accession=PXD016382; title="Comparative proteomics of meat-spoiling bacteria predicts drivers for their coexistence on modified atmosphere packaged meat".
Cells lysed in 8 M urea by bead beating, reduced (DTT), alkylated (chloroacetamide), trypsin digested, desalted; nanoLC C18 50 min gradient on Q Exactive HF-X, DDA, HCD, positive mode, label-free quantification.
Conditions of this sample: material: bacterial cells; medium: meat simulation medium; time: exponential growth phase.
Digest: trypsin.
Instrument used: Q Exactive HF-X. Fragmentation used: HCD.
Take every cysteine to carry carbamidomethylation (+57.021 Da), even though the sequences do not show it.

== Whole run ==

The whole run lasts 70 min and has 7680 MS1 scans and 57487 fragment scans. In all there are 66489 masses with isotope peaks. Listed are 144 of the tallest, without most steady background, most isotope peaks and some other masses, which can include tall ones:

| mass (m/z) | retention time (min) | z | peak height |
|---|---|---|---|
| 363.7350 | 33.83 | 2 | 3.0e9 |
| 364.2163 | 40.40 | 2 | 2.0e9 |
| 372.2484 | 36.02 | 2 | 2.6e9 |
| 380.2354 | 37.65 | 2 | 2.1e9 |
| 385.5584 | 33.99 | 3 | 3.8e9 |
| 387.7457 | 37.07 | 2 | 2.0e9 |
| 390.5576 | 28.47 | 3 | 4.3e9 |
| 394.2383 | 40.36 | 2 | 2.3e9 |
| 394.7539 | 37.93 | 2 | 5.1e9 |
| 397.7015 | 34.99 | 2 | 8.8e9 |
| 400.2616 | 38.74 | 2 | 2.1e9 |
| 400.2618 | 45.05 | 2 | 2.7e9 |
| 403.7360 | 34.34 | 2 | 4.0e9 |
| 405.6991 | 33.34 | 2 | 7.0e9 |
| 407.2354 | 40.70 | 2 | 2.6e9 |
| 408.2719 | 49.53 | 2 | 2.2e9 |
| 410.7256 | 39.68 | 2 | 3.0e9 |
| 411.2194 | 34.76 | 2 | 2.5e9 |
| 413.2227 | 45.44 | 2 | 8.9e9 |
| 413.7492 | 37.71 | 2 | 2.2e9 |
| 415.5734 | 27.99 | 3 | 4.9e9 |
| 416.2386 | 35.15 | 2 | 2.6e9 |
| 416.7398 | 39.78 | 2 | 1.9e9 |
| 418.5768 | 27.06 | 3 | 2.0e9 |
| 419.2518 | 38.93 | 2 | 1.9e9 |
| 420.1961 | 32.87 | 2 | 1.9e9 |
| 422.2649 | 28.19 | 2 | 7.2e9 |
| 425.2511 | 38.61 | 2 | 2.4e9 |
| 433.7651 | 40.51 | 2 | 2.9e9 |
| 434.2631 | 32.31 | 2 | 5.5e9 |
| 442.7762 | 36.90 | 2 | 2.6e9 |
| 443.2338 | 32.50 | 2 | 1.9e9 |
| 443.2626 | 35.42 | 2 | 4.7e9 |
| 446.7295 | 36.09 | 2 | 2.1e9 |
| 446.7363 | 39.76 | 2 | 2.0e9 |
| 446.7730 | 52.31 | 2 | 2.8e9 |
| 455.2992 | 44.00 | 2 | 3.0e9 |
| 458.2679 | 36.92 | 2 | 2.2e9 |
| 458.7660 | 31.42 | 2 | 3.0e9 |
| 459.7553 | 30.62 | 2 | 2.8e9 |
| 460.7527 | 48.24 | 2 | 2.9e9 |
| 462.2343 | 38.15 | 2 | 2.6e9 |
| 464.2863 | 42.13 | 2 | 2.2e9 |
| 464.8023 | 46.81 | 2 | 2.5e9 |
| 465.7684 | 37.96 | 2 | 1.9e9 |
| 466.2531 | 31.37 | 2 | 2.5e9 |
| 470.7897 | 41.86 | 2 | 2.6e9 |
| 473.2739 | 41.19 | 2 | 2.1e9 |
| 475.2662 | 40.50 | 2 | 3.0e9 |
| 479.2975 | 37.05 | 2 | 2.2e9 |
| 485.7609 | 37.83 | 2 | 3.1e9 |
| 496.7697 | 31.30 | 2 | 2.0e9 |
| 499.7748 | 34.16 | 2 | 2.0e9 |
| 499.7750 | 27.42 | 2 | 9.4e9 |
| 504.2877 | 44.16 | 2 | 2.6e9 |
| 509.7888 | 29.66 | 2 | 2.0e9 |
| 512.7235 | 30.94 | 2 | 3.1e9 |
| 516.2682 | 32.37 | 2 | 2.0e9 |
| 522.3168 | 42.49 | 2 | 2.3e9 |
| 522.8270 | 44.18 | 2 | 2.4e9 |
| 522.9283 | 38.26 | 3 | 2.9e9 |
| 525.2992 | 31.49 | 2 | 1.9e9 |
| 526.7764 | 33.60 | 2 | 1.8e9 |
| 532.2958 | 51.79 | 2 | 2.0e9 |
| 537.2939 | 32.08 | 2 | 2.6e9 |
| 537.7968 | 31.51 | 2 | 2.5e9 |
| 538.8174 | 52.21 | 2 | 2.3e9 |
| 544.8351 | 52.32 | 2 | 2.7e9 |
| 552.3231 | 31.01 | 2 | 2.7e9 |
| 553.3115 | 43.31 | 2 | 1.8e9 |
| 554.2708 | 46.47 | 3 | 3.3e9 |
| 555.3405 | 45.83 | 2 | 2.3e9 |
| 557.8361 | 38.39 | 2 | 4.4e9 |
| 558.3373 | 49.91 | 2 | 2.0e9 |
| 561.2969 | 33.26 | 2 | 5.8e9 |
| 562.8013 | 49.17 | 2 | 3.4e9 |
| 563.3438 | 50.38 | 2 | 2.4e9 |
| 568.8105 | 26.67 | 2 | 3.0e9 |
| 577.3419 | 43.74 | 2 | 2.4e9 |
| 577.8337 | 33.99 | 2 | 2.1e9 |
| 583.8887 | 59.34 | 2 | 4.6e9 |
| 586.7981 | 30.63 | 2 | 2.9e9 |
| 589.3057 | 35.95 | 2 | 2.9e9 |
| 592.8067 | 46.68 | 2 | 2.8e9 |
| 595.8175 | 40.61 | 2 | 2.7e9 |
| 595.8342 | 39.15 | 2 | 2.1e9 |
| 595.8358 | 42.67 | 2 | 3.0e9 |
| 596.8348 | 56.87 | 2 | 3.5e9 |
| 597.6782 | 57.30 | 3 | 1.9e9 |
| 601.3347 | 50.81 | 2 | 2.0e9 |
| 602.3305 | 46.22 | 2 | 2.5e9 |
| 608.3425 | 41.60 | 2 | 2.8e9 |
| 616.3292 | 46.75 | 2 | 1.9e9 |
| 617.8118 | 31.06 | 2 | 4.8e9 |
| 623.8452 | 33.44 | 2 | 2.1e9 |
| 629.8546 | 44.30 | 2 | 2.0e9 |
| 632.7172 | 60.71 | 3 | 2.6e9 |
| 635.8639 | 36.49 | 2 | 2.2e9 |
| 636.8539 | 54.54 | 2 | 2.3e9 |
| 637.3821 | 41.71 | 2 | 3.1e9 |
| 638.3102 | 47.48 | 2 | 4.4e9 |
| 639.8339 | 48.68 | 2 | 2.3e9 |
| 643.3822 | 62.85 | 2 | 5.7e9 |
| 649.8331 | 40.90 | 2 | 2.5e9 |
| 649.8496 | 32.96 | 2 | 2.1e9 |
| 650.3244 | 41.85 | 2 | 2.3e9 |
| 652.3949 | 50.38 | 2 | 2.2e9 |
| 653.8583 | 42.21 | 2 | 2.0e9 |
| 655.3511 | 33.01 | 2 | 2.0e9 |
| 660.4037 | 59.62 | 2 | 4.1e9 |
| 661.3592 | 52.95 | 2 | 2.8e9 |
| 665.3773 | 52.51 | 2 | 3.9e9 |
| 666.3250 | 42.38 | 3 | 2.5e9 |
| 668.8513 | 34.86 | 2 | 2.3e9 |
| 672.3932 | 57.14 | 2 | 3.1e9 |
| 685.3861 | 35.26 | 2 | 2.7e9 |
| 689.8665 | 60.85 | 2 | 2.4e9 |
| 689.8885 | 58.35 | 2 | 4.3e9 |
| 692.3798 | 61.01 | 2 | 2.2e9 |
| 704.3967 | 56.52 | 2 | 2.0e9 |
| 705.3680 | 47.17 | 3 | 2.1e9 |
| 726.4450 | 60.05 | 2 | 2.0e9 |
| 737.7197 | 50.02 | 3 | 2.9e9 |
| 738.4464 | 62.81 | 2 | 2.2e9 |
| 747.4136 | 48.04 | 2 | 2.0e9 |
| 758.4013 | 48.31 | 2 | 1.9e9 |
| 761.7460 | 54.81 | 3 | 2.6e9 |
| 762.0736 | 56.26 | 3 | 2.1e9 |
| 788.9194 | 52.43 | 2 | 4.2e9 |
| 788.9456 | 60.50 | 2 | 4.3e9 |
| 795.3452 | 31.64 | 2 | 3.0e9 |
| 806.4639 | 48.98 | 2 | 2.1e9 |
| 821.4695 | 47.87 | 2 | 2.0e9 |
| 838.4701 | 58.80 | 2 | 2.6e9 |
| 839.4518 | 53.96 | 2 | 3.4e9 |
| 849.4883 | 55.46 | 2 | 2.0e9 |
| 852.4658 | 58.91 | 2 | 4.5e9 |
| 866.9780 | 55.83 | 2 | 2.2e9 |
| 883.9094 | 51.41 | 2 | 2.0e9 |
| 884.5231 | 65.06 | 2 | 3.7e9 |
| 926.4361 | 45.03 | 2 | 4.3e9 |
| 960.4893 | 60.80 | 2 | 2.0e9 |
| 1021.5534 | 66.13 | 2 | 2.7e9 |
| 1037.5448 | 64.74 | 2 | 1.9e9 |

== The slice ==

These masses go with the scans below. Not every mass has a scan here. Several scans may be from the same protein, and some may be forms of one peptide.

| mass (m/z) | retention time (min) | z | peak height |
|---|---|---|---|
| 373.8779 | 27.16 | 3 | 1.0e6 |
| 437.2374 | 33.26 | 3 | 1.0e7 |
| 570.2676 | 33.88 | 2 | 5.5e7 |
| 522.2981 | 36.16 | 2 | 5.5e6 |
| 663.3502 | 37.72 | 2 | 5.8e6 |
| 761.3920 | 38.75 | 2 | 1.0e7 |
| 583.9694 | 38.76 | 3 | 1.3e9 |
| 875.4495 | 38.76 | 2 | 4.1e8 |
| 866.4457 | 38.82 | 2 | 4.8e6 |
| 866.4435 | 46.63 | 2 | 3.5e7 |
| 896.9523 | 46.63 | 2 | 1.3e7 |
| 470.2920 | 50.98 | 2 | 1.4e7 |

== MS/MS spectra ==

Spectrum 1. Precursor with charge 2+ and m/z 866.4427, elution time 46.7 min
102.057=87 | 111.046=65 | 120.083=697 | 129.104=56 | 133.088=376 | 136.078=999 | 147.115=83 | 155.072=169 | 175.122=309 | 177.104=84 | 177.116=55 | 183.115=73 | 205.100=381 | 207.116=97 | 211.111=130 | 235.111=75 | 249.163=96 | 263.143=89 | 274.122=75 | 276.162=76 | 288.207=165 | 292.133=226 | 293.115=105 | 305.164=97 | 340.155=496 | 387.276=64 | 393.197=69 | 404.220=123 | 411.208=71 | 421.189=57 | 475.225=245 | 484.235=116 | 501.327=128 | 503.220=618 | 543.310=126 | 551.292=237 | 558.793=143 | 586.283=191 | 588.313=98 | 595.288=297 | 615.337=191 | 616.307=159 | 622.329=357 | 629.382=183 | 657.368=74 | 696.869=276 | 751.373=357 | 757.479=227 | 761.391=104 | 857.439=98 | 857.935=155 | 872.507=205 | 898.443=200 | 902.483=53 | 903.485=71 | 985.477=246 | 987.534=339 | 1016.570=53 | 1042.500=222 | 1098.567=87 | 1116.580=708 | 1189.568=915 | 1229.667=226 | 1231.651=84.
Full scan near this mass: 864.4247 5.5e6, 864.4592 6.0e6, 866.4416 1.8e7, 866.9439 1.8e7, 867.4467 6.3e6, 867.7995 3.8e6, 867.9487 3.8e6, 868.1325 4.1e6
Matched peaks:
immonium E	102.057
immonium Y	136.078
y1	175.122
a2	183.115
b2	211.111
y2	288.207
internal EY	293.115
b3	340.155
y3	387.276
a4	475.225
y4	501.327
b4	503.220
y9 2+	558.793
a5	588.313
y10 2+	615.337
b5	616.307
y5	629.382
y11 2+	696.869
y6	757.479
y12 2+	761.391
precursor-H2O 2+	857.439
precursor-NH3 2+	857.935
y7	872.507
y8	987.534
y9-H2O	1098.567
y9	1116.580
y10	1229.667
Sequence: (pyro)-EVEYIEDDKQNVIR (favoured)
Protein: Small ribosomal subunit protein uS8 (rpsH, A0A1D2LJB2), if the peptide is right

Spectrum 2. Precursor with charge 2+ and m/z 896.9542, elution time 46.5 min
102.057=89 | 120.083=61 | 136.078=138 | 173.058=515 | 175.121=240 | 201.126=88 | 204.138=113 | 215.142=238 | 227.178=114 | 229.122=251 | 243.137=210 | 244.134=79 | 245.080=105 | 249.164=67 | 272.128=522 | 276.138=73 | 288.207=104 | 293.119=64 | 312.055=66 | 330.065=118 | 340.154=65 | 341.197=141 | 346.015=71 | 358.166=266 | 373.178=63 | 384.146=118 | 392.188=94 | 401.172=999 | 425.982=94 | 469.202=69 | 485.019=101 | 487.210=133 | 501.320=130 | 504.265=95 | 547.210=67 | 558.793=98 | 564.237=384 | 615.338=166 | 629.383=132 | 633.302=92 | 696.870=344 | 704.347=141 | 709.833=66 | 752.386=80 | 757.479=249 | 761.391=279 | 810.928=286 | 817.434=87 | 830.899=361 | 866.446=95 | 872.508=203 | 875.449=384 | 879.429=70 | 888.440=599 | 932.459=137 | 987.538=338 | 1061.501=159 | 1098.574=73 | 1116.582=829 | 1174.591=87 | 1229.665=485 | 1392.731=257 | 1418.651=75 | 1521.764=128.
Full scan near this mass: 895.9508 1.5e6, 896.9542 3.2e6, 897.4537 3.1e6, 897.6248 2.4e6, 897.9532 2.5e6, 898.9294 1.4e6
Matched peaks:
immonium E	102.057
immonium Y	136.078
b1	173.058
y1	175.121
internal VE-CO	201.126
internal IE-CO	215.142
internal VE	229.122
internal IE	243.137
a2	244.134
internal ED	245.080
b2	272.128
y2	288.207
internal EY	293.119
internal IED-H2O	340.154
internal IED	358.166
a3	373.178
internal VEY	392.188
b3	401.172
y4	501.320
y9 2+	558.793
b4	564.237
y10 2+	615.338
y5	629.383
y11 2+	696.870
y12-H2O 2+	752.386
y6	757.479
y12 2+	761.391
y13 2+	810.928
y7	872.508
precursor-NH3 2+	888.440
y8	987.538
y9-H2O	1098.574
y9	1116.582
y10	1229.665
y11	1392.731
y12	1521.764
Sequence: (carb)-EVEYIEDDKQNVIR (probable)
Protein: Small ribosomal subunit protein uS8 (rpsH, A0A1D2LJB2)

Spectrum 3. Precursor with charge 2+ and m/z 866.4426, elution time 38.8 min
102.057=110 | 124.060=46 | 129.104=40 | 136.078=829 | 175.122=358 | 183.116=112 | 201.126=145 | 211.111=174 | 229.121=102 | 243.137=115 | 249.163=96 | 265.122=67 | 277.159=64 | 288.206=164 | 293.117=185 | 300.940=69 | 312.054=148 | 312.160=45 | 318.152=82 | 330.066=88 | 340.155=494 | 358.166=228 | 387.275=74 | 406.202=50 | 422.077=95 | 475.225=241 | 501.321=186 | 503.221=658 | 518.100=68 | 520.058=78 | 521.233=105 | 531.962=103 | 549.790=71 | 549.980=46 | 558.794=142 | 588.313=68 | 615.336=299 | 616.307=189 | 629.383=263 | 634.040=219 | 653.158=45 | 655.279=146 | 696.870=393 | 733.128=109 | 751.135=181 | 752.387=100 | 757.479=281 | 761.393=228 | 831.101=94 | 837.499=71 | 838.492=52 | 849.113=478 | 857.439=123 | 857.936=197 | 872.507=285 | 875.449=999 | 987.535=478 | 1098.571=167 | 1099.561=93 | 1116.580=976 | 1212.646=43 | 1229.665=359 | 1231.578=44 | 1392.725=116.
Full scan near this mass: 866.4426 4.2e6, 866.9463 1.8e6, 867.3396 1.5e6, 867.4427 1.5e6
Relative to scan 2, the neutral mass is about 61.02 Da lighter. Recurring here: scan 2's y8, y9, y9 2+, y10, y10 2+, y11, y11 2+ and y12 2+. Shifted by that mass: that scan's b2 to 211.111, b3 to 340.155, b4 to 503.221.
Matched peaks:
immonium E	102.057
immonium Y	136.078
y1	175.122
a2	183.116
internal VE-CO	201.126
b2	211.111
internal VE	229.121
internal IE	243.137
internal YI-CO	249.163
internal EY-CO	265.122
internal YI	277.159
y2	288.206
internal EY	293.117
a3	312.160
b3	340.155
internal IED	358.166
y3	387.275
internal EYI	406.202
a4	475.225
y4	501.321
b4	503.221
internal YIED	521.233
y9-H2O 2+	549.790
y9 2+	558.794
a5	588.313
y10 2+	615.336
b5	616.307
y5	629.383
y11 2+	696.870
y12-H2O 2+	752.387
y6	757.479
y12 2+	761.393
precursor-H2O 2+	857.439
precursor-NH3 2+	857.936
y7	872.507
y8	987.535
y9-H2O	1098.571
y9-NH3	1099.561
y9	1116.580
y10-NH3	1212.646
y10	1229.665
y11	1392.725
Sequence: (pyro)-EVEYIEDDKQNVIR (favoured)
Protein: Small ribosomal subunit protein uS8 (rpsH, A0A1D2LJB2), if the peptide is right

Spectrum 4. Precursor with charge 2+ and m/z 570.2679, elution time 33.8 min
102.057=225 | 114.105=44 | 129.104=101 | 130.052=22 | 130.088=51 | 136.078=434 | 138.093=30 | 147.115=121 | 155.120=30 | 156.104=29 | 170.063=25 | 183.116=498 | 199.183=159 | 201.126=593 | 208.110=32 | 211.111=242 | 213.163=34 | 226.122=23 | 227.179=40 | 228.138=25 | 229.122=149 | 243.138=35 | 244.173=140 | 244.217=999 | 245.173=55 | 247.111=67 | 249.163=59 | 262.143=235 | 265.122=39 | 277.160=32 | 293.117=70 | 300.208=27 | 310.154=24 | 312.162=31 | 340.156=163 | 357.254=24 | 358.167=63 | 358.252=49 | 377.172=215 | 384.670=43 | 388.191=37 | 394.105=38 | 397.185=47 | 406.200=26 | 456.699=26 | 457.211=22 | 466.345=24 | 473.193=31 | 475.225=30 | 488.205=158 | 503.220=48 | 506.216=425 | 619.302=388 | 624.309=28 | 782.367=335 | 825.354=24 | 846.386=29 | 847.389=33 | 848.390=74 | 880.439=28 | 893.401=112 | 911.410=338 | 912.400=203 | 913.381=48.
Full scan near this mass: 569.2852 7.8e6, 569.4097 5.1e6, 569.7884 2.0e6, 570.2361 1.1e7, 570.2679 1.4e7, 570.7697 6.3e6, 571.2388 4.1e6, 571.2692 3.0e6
Matched peaks:
a1	102.057
y1-H2O	129.104
y1-NH3	130.088
immonium Y	136.078
y1	147.115
a2	201.126
b2-H2O	211.111
b2	229.122
internal IE	243.138
internal YI-CO	249.163
y2	262.143
internal EY-CO	265.122
internal YI	277.160
internal EY	293.117
y5 2+	310.154
b3-H2O	340.156
b3	358.167
y3	377.172
internal EYI-H2O	388.191
internal EYI	406.200
internal IEDD	473.193
y4-H2O	488.205
b4-H2O	503.220
y4	506.216
y5	619.302
y6	782.367
y7-H2O	893.401
y7	911.410
Sequence: EVEYIEDDK (secure)
Protein: Small ribosomal subunit protein uS8 (rpsH, A0A1D2LJB2)

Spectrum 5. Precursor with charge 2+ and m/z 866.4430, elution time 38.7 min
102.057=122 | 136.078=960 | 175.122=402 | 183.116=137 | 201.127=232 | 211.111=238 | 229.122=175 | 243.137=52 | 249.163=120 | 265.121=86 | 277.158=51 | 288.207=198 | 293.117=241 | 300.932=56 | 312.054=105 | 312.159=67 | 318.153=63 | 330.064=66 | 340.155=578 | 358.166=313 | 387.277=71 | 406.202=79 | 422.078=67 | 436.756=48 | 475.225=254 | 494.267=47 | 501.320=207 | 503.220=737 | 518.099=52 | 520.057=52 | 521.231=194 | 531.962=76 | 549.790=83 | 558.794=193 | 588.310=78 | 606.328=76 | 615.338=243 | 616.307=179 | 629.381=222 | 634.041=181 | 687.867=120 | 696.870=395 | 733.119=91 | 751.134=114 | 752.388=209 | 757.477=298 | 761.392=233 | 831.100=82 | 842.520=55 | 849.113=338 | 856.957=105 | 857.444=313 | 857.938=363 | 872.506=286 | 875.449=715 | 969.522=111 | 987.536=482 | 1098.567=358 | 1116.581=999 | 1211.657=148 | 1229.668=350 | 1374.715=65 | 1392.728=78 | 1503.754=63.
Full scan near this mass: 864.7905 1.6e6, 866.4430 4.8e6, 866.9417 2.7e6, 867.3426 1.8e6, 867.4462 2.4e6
Against scan 2, this peptide measures about 61.02 Da lighter. Shared peaks include that scan's y1, y2, y4, y5, y6, y7 and y8.
Matched peaks:
a1	102.057
immonium Y	136.078
y1	175.122
a2	201.127
b2-H2O	211.111
b2	229.122
internal YI-CO	249.163
internal EY-CO	265.121
internal YI	277.158
y2	288.207
internal EY	293.117
b3-H2O	340.155
b3	358.166
y3	387.277
internal EYI	406.202
y7 2+	436.756
y8 2+	494.267
y4	501.320
b4-H2O	503.220
b4	521.231
y9 2+	549.790
y10 2+	606.328
b5-H2O	616.307
y5	629.381
y11 2+	687.867
y12 2+	752.388
y6	757.477
precursor-H2O 2+	857.444
precursor-NH3 2+	857.938
y7	872.506
y8-H2O	969.522
y8	987.536
y9	1098.567
y10	1211.657
y11	1374.715
y12	1503.754
Sequence: EVEYIE(-h2o)DDKQNVIR (favoured)
Protein: Small ribosomal subunit protein uS8 (rpsH, A0A1D2LJB2), if the peptide is right

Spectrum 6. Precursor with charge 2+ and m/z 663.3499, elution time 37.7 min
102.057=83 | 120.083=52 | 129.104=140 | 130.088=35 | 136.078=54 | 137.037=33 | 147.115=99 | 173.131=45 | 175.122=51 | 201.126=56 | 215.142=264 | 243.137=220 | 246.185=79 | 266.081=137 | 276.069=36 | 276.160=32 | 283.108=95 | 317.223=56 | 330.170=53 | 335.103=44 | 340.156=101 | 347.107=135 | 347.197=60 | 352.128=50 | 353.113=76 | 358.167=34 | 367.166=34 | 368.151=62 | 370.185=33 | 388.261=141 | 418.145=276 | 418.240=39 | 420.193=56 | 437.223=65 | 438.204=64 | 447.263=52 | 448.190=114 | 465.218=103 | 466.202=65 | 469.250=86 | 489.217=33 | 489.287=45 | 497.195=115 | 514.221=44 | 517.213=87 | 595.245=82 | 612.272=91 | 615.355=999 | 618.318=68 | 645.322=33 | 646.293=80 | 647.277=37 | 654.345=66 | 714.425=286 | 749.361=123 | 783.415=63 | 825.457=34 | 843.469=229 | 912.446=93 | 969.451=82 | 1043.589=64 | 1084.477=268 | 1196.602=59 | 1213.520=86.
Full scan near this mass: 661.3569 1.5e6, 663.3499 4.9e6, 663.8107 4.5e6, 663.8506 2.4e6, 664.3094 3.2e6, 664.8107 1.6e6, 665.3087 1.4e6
Matched peaks:
immonium E	102.057
y1-H2O	129.104
y1-NH3	130.088
y1	147.115
y2	246.185
b2	283.108
internal ESL	330.170
b3-H2O	352.128
y4	447.263
b4-H2O	465.218
internal PASNV	469.250
b5	612.272
y6	615.355
precursor-H2O 2+	654.345
y7	714.425
y8-H2O	825.457
y8	843.469
y10	1043.589
Sequence: H(ox)ESLEVPASNVK (favoured)
Protein: Small ribosomal subunit protein uS8 (rpsH, A0A1D2LJB2), if the peptide is right

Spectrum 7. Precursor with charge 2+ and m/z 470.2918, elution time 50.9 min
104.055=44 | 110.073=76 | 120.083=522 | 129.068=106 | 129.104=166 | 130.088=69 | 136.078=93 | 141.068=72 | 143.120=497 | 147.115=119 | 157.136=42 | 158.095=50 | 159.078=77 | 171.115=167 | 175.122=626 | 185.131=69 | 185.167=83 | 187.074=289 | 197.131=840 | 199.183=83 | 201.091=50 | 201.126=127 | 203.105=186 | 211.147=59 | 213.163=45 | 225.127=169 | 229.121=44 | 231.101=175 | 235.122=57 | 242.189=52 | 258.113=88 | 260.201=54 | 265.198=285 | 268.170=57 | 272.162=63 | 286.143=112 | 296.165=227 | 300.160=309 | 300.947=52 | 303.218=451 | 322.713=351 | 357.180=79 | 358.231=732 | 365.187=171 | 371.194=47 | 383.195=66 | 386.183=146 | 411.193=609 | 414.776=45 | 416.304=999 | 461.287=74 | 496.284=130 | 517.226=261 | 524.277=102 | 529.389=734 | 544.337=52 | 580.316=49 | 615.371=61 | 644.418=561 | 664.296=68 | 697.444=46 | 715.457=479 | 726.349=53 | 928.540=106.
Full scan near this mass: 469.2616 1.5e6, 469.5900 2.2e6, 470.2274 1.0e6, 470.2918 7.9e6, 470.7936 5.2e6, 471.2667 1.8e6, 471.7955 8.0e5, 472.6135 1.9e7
Matched peaks:
internal IA-CO	157.136
y1-NH3	158.095
internal AD-CO	159.078
y1	175.122
internal IA	185.131
internal AD	187.074
a2	197.131
internal DI-CO	201.126
b2	225.127
internal DI	229.121
internal LK	242.189
y4 2+	265.198
a3	268.170
b3	296.165
internal IAD	300.160
y2	303.218
y5 2+	322.713
y6 2+	358.231
a4	383.195
b4	411.193
y7 2+	414.776
y3	416.304
precursor-H2O 2+	461.287
a5	496.284
b5	524.277
y4	529.389
y5	644.418
y6-H2O	697.444
y6	715.457
Sequence: (pyro)-EIADILKR (probable)
Protein: Small ribosomal subunit protein uS8 (rpsH, A0A1D2LJB2)

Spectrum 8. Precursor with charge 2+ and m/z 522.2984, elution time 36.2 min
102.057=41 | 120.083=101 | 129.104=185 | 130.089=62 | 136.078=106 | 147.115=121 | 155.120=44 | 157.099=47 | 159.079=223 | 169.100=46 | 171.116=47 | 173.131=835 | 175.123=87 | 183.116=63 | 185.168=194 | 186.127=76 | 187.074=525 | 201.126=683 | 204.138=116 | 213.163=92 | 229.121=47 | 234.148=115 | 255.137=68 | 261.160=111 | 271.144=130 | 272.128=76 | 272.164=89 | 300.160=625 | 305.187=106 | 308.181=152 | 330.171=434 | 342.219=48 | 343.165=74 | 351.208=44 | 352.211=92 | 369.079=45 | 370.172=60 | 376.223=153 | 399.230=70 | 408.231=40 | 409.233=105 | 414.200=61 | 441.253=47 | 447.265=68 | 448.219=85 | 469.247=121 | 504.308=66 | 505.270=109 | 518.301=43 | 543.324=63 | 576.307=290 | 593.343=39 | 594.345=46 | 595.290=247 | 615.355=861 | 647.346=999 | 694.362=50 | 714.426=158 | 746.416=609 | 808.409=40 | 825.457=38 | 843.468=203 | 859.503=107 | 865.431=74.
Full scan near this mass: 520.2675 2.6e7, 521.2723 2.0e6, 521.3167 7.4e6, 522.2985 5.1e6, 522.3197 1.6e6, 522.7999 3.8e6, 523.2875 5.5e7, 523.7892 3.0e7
Matched peaks:
immonium E	102.057
y1-H2O	129.104
y1-NH3	130.089
y1	147.115
a2	173.131
b2-H2O	183.116
b2	201.126
y6 2+	308.181
b3	330.171
y3-H2O	342.219
y4	447.265
internal PASNV	469.247
y5	518.301
y6	615.355
y7	714.426
y8-H2O	825.457
y8	843.468
Sequence: SLEVPASNVK (secure)
Protein: Small ribosomal subunit protein uS8 (rpsH, A0A1D2LJB2)

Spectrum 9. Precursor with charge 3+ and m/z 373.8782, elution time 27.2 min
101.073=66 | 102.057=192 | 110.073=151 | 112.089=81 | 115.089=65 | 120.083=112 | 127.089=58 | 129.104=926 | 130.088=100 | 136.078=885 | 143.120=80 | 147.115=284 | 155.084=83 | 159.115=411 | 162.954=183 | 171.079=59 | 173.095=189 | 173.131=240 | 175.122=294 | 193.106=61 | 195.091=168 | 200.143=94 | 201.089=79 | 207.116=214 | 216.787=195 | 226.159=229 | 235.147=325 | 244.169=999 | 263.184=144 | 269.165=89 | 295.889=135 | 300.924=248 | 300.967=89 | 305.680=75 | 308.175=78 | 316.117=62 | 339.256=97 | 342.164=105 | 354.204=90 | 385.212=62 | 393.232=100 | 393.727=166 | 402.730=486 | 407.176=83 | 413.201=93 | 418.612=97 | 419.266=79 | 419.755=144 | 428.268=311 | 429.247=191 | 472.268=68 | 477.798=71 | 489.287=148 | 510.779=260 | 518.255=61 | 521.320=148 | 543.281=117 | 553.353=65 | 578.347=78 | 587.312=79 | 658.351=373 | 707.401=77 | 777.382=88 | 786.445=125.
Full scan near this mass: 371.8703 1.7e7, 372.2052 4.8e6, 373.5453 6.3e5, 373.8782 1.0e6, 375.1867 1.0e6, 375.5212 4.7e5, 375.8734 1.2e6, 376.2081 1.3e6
Matched peaks:
immonium E	102.057
y1-H2O	129.104
y1-NH3	130.088
immonium Y	136.078
y1	147.115
y2-H2O	226.159
a2	235.147
y2	244.169
internal ADE	316.117
y7-NH3 2+	385.212
y7 2+	393.727
y8 2+	429.247
y9 2+	510.779
y5	587.312
y6	658.351
b7	777.382
y7	786.445
Sequence: VYAKADEVPK (secure)
Protein: Small ribosomal subunit protein uS8 (rpsH, A0A1D2LJB2)

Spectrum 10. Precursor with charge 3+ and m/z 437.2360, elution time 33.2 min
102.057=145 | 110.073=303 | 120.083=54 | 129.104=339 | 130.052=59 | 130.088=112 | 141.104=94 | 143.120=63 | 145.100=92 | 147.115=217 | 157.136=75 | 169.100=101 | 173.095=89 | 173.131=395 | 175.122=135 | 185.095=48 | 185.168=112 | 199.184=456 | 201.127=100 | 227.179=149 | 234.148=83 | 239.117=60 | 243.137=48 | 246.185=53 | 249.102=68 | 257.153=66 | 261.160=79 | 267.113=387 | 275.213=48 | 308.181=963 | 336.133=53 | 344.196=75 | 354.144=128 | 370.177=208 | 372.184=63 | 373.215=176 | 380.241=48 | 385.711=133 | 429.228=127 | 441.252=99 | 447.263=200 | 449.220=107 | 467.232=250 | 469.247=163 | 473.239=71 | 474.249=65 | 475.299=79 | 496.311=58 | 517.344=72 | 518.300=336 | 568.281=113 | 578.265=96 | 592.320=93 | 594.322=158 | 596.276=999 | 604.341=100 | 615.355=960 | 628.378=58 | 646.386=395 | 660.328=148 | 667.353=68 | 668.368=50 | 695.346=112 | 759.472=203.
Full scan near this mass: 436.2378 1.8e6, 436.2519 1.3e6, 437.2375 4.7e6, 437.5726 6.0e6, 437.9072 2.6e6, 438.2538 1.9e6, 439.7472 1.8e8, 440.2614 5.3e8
Compared with scan 8, this peptide measures about 266.10 Da heavier. Recurring here: scan 8's y1, y4, y5, y6 and y6 2+. Shifted by that mass: that scan's b2 to 467.232 (b4 here), b3 to 596.276 (b5 here).
Matched peaks:
immonium E	102.057
immonium H	110.073
y1-H2O	129.104
y1-NH3	130.088
internal PA-CO	141.104
y1	147.115
internal PA	169.100
internal SL-CO	173.131
internal SL	201.127
a2	239.117
internal LE	243.137
y2	246.185
b2-H2O	249.102
b2	267.113
y6 2+	308.181
b3-H2O	336.133
b3	354.144
internal PASN	370.177
y4	447.263
b4-H2O	449.220
b4	467.232
internal PASNV	469.247
y5	518.300
a5	568.281
b5-H2O	578.265
b5	596.276
y6	615.355
a6	667.353
b6	695.346
Sequence: HESLEVPASNVK (secure)
Protein: Small ribosomal subunit protein uS8 (rpsH, A0A1D2LJB2)

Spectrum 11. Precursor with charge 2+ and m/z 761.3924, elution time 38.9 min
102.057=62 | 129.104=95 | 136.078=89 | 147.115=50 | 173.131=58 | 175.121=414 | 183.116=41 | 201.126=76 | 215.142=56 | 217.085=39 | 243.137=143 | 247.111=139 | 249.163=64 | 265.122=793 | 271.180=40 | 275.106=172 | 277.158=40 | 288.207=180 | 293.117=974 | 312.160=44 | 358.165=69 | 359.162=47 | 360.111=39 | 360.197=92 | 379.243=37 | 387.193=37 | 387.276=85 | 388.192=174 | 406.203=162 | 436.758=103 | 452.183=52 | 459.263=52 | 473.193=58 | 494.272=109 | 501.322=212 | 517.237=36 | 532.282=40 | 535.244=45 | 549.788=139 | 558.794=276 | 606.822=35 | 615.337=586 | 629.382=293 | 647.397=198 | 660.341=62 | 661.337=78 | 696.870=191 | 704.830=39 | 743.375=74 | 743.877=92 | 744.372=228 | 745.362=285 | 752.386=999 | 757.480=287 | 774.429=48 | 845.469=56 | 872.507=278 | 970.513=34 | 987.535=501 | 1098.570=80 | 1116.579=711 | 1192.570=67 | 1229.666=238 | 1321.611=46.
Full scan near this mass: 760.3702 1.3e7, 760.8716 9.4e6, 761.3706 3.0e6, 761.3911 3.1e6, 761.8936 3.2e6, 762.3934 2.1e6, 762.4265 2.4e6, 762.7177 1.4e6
Relative to scan 2, the neutral mass is about 271.12 Da lighter. Shared peaks include that scan's y6, y7, y8, y9, y9 2+, y10, y10 2+ and y11 2+. Moved by the same mass: scan 2's b4 to 293.117 (b2 here).
Matched peaks:
a1	102.057
immonium Y	136.078
y1	175.121
internal IE-CO	215.142
internal IE	243.137
internal YI-CO	249.163
a2	265.122
y2-NH3	271.180
b2-H2O	275.106
internal YI	277.158
y2	288.207
b2	293.117
internal IED	358.165
internal DDK	359.162
internal EDD	360.111
y6 2+	379.243
y3	387.276
b3-H2O	388.192
b3	406.203
y7 2+	436.758
internal IEDD	473.193
y8 2+	494.272
y4	501.322
b4-H2O	517.237
b4	535.244
y9-H2O 2+	549.788
y9 2+	558.794
y10-NH3 2+	606.822
y10 2+	615.337
y5	629.382
y11 2+	696.870
precursor-H2O 2+	752.386
y6	757.480
y7	872.507
y8-NH3	970.513
y8	987.535
y9-H2O	1098.570
y9	1116.579
y10	1229.666
Sequence: EYIEDDKQNVIR (secure)
Protein: Small ribosomal subunit protein uS8 (rpsH, A0A1D2LJB2)

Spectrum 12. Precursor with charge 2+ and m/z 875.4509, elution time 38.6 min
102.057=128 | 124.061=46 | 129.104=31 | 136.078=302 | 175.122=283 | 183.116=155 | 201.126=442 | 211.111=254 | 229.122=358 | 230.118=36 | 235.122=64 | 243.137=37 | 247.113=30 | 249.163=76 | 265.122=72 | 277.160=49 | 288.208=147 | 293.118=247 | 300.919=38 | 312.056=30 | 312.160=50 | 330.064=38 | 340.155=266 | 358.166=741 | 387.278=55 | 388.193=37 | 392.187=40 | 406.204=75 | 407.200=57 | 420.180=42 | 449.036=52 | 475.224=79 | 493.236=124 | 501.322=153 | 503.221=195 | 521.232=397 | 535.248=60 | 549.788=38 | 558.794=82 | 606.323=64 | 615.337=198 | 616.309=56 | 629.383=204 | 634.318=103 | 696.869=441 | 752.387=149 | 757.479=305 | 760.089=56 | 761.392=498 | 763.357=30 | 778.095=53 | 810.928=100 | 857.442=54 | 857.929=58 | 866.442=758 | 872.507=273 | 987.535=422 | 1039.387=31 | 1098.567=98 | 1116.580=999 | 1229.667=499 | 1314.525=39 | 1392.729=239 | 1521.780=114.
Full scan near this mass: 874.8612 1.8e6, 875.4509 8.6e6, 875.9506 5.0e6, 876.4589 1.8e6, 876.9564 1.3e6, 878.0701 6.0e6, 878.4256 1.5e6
Against scan 2, this peptide measures about 43.01 Da lighter. Shared peaks include that scan's y9 2+, y10, y10 2+, y11, y11 2+, y12, y12 2+ and y13 2+. Shifted by that mass: scan 2's b2 to 229.122, b3 to 358.166, b4 to 521.232.
Matched peaks:
a1	102.057
immonium Y	136.078
y1	175.122
a2	201.126
b2-H2O	211.111
b2	229.122
internal IE	243.137
internal YI-CO	249.163
internal EY-CO	265.122
internal YI	277.160
y2	288.208
internal EY	293.118
b3-H2O	340.155
b3	358.166
y3	387.278
internal EYI-H2O	388.193
internal VEY	392.187
internal EYI	406.204
a4	493.236
y4	501.322
b4-H2O	503.221
b4	521.232
internal EYIE	535.248
y9-H2O 2+	549.788
y9 2+	558.794
a5	606.323
y10 2+	615.337
b5-H2O	616.309
y5	629.383
b5	634.318
y11 2+	696.869
y12-H2O 2+	752.387
y6	757.479
y12 2+	761.392
b6	763.357
y13 2+	810.928
precursor-H2O 2+	866.442
y7	872.507
y8	987.535
y9-H2O	1098.567
y9	1116.580
y10	1229.667
y11	1392.729
y12	1521.780
Sequence: EVEYIEDDKQNVIR (secure)
Protein: Small ribosomal subunit protein uS8 (rpsH, A0A1D2LJB2)

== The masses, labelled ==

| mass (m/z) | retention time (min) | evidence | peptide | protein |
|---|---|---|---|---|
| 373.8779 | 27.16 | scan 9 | VYAKADEVPK | rpsH |
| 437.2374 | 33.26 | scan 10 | HESLEVPASNVK | rpsH |
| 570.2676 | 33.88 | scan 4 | EVEYIEDDK | rpsH |
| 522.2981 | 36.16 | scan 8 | SLEVPASNVK | rpsH |
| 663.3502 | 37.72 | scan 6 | H(ox)ESLEVPASNVK (uncertain) | rpsH, if the peptide is right |
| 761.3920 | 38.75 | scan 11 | EYIEDDKQNVIR | rpsH |
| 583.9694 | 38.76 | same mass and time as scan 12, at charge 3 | EVEYIEDDKQNVIR | rpsH |
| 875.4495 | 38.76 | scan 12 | EVEYIEDDKQNVIR | rpsH |
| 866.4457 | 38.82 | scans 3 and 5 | EVEYIE(-h2o)DDKQNVIR (uncertain) | rpsH, if the peptide is right |
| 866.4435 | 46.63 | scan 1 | (pyro)-EVEYIEDDKQNVIR (uncertain) | rpsH, if the peptide is right |
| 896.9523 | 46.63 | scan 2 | (carb)-EVEYIEDDKQNVIR | rpsH |
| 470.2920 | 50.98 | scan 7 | (pyro)-EIADILKR | rpsH |

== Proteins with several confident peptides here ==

- Scans 2, 4, 7, 8, 9, 10, 11 and 12: 7 peptides of Small ribosomal subunit protein uS8 (rpsH, A0A1D2LJB2). These scans cover residues 22-33, 35-42, 48-61 and 87-96 of its 132 residues. Scans 1, 3, 5 and 6 may belong here too.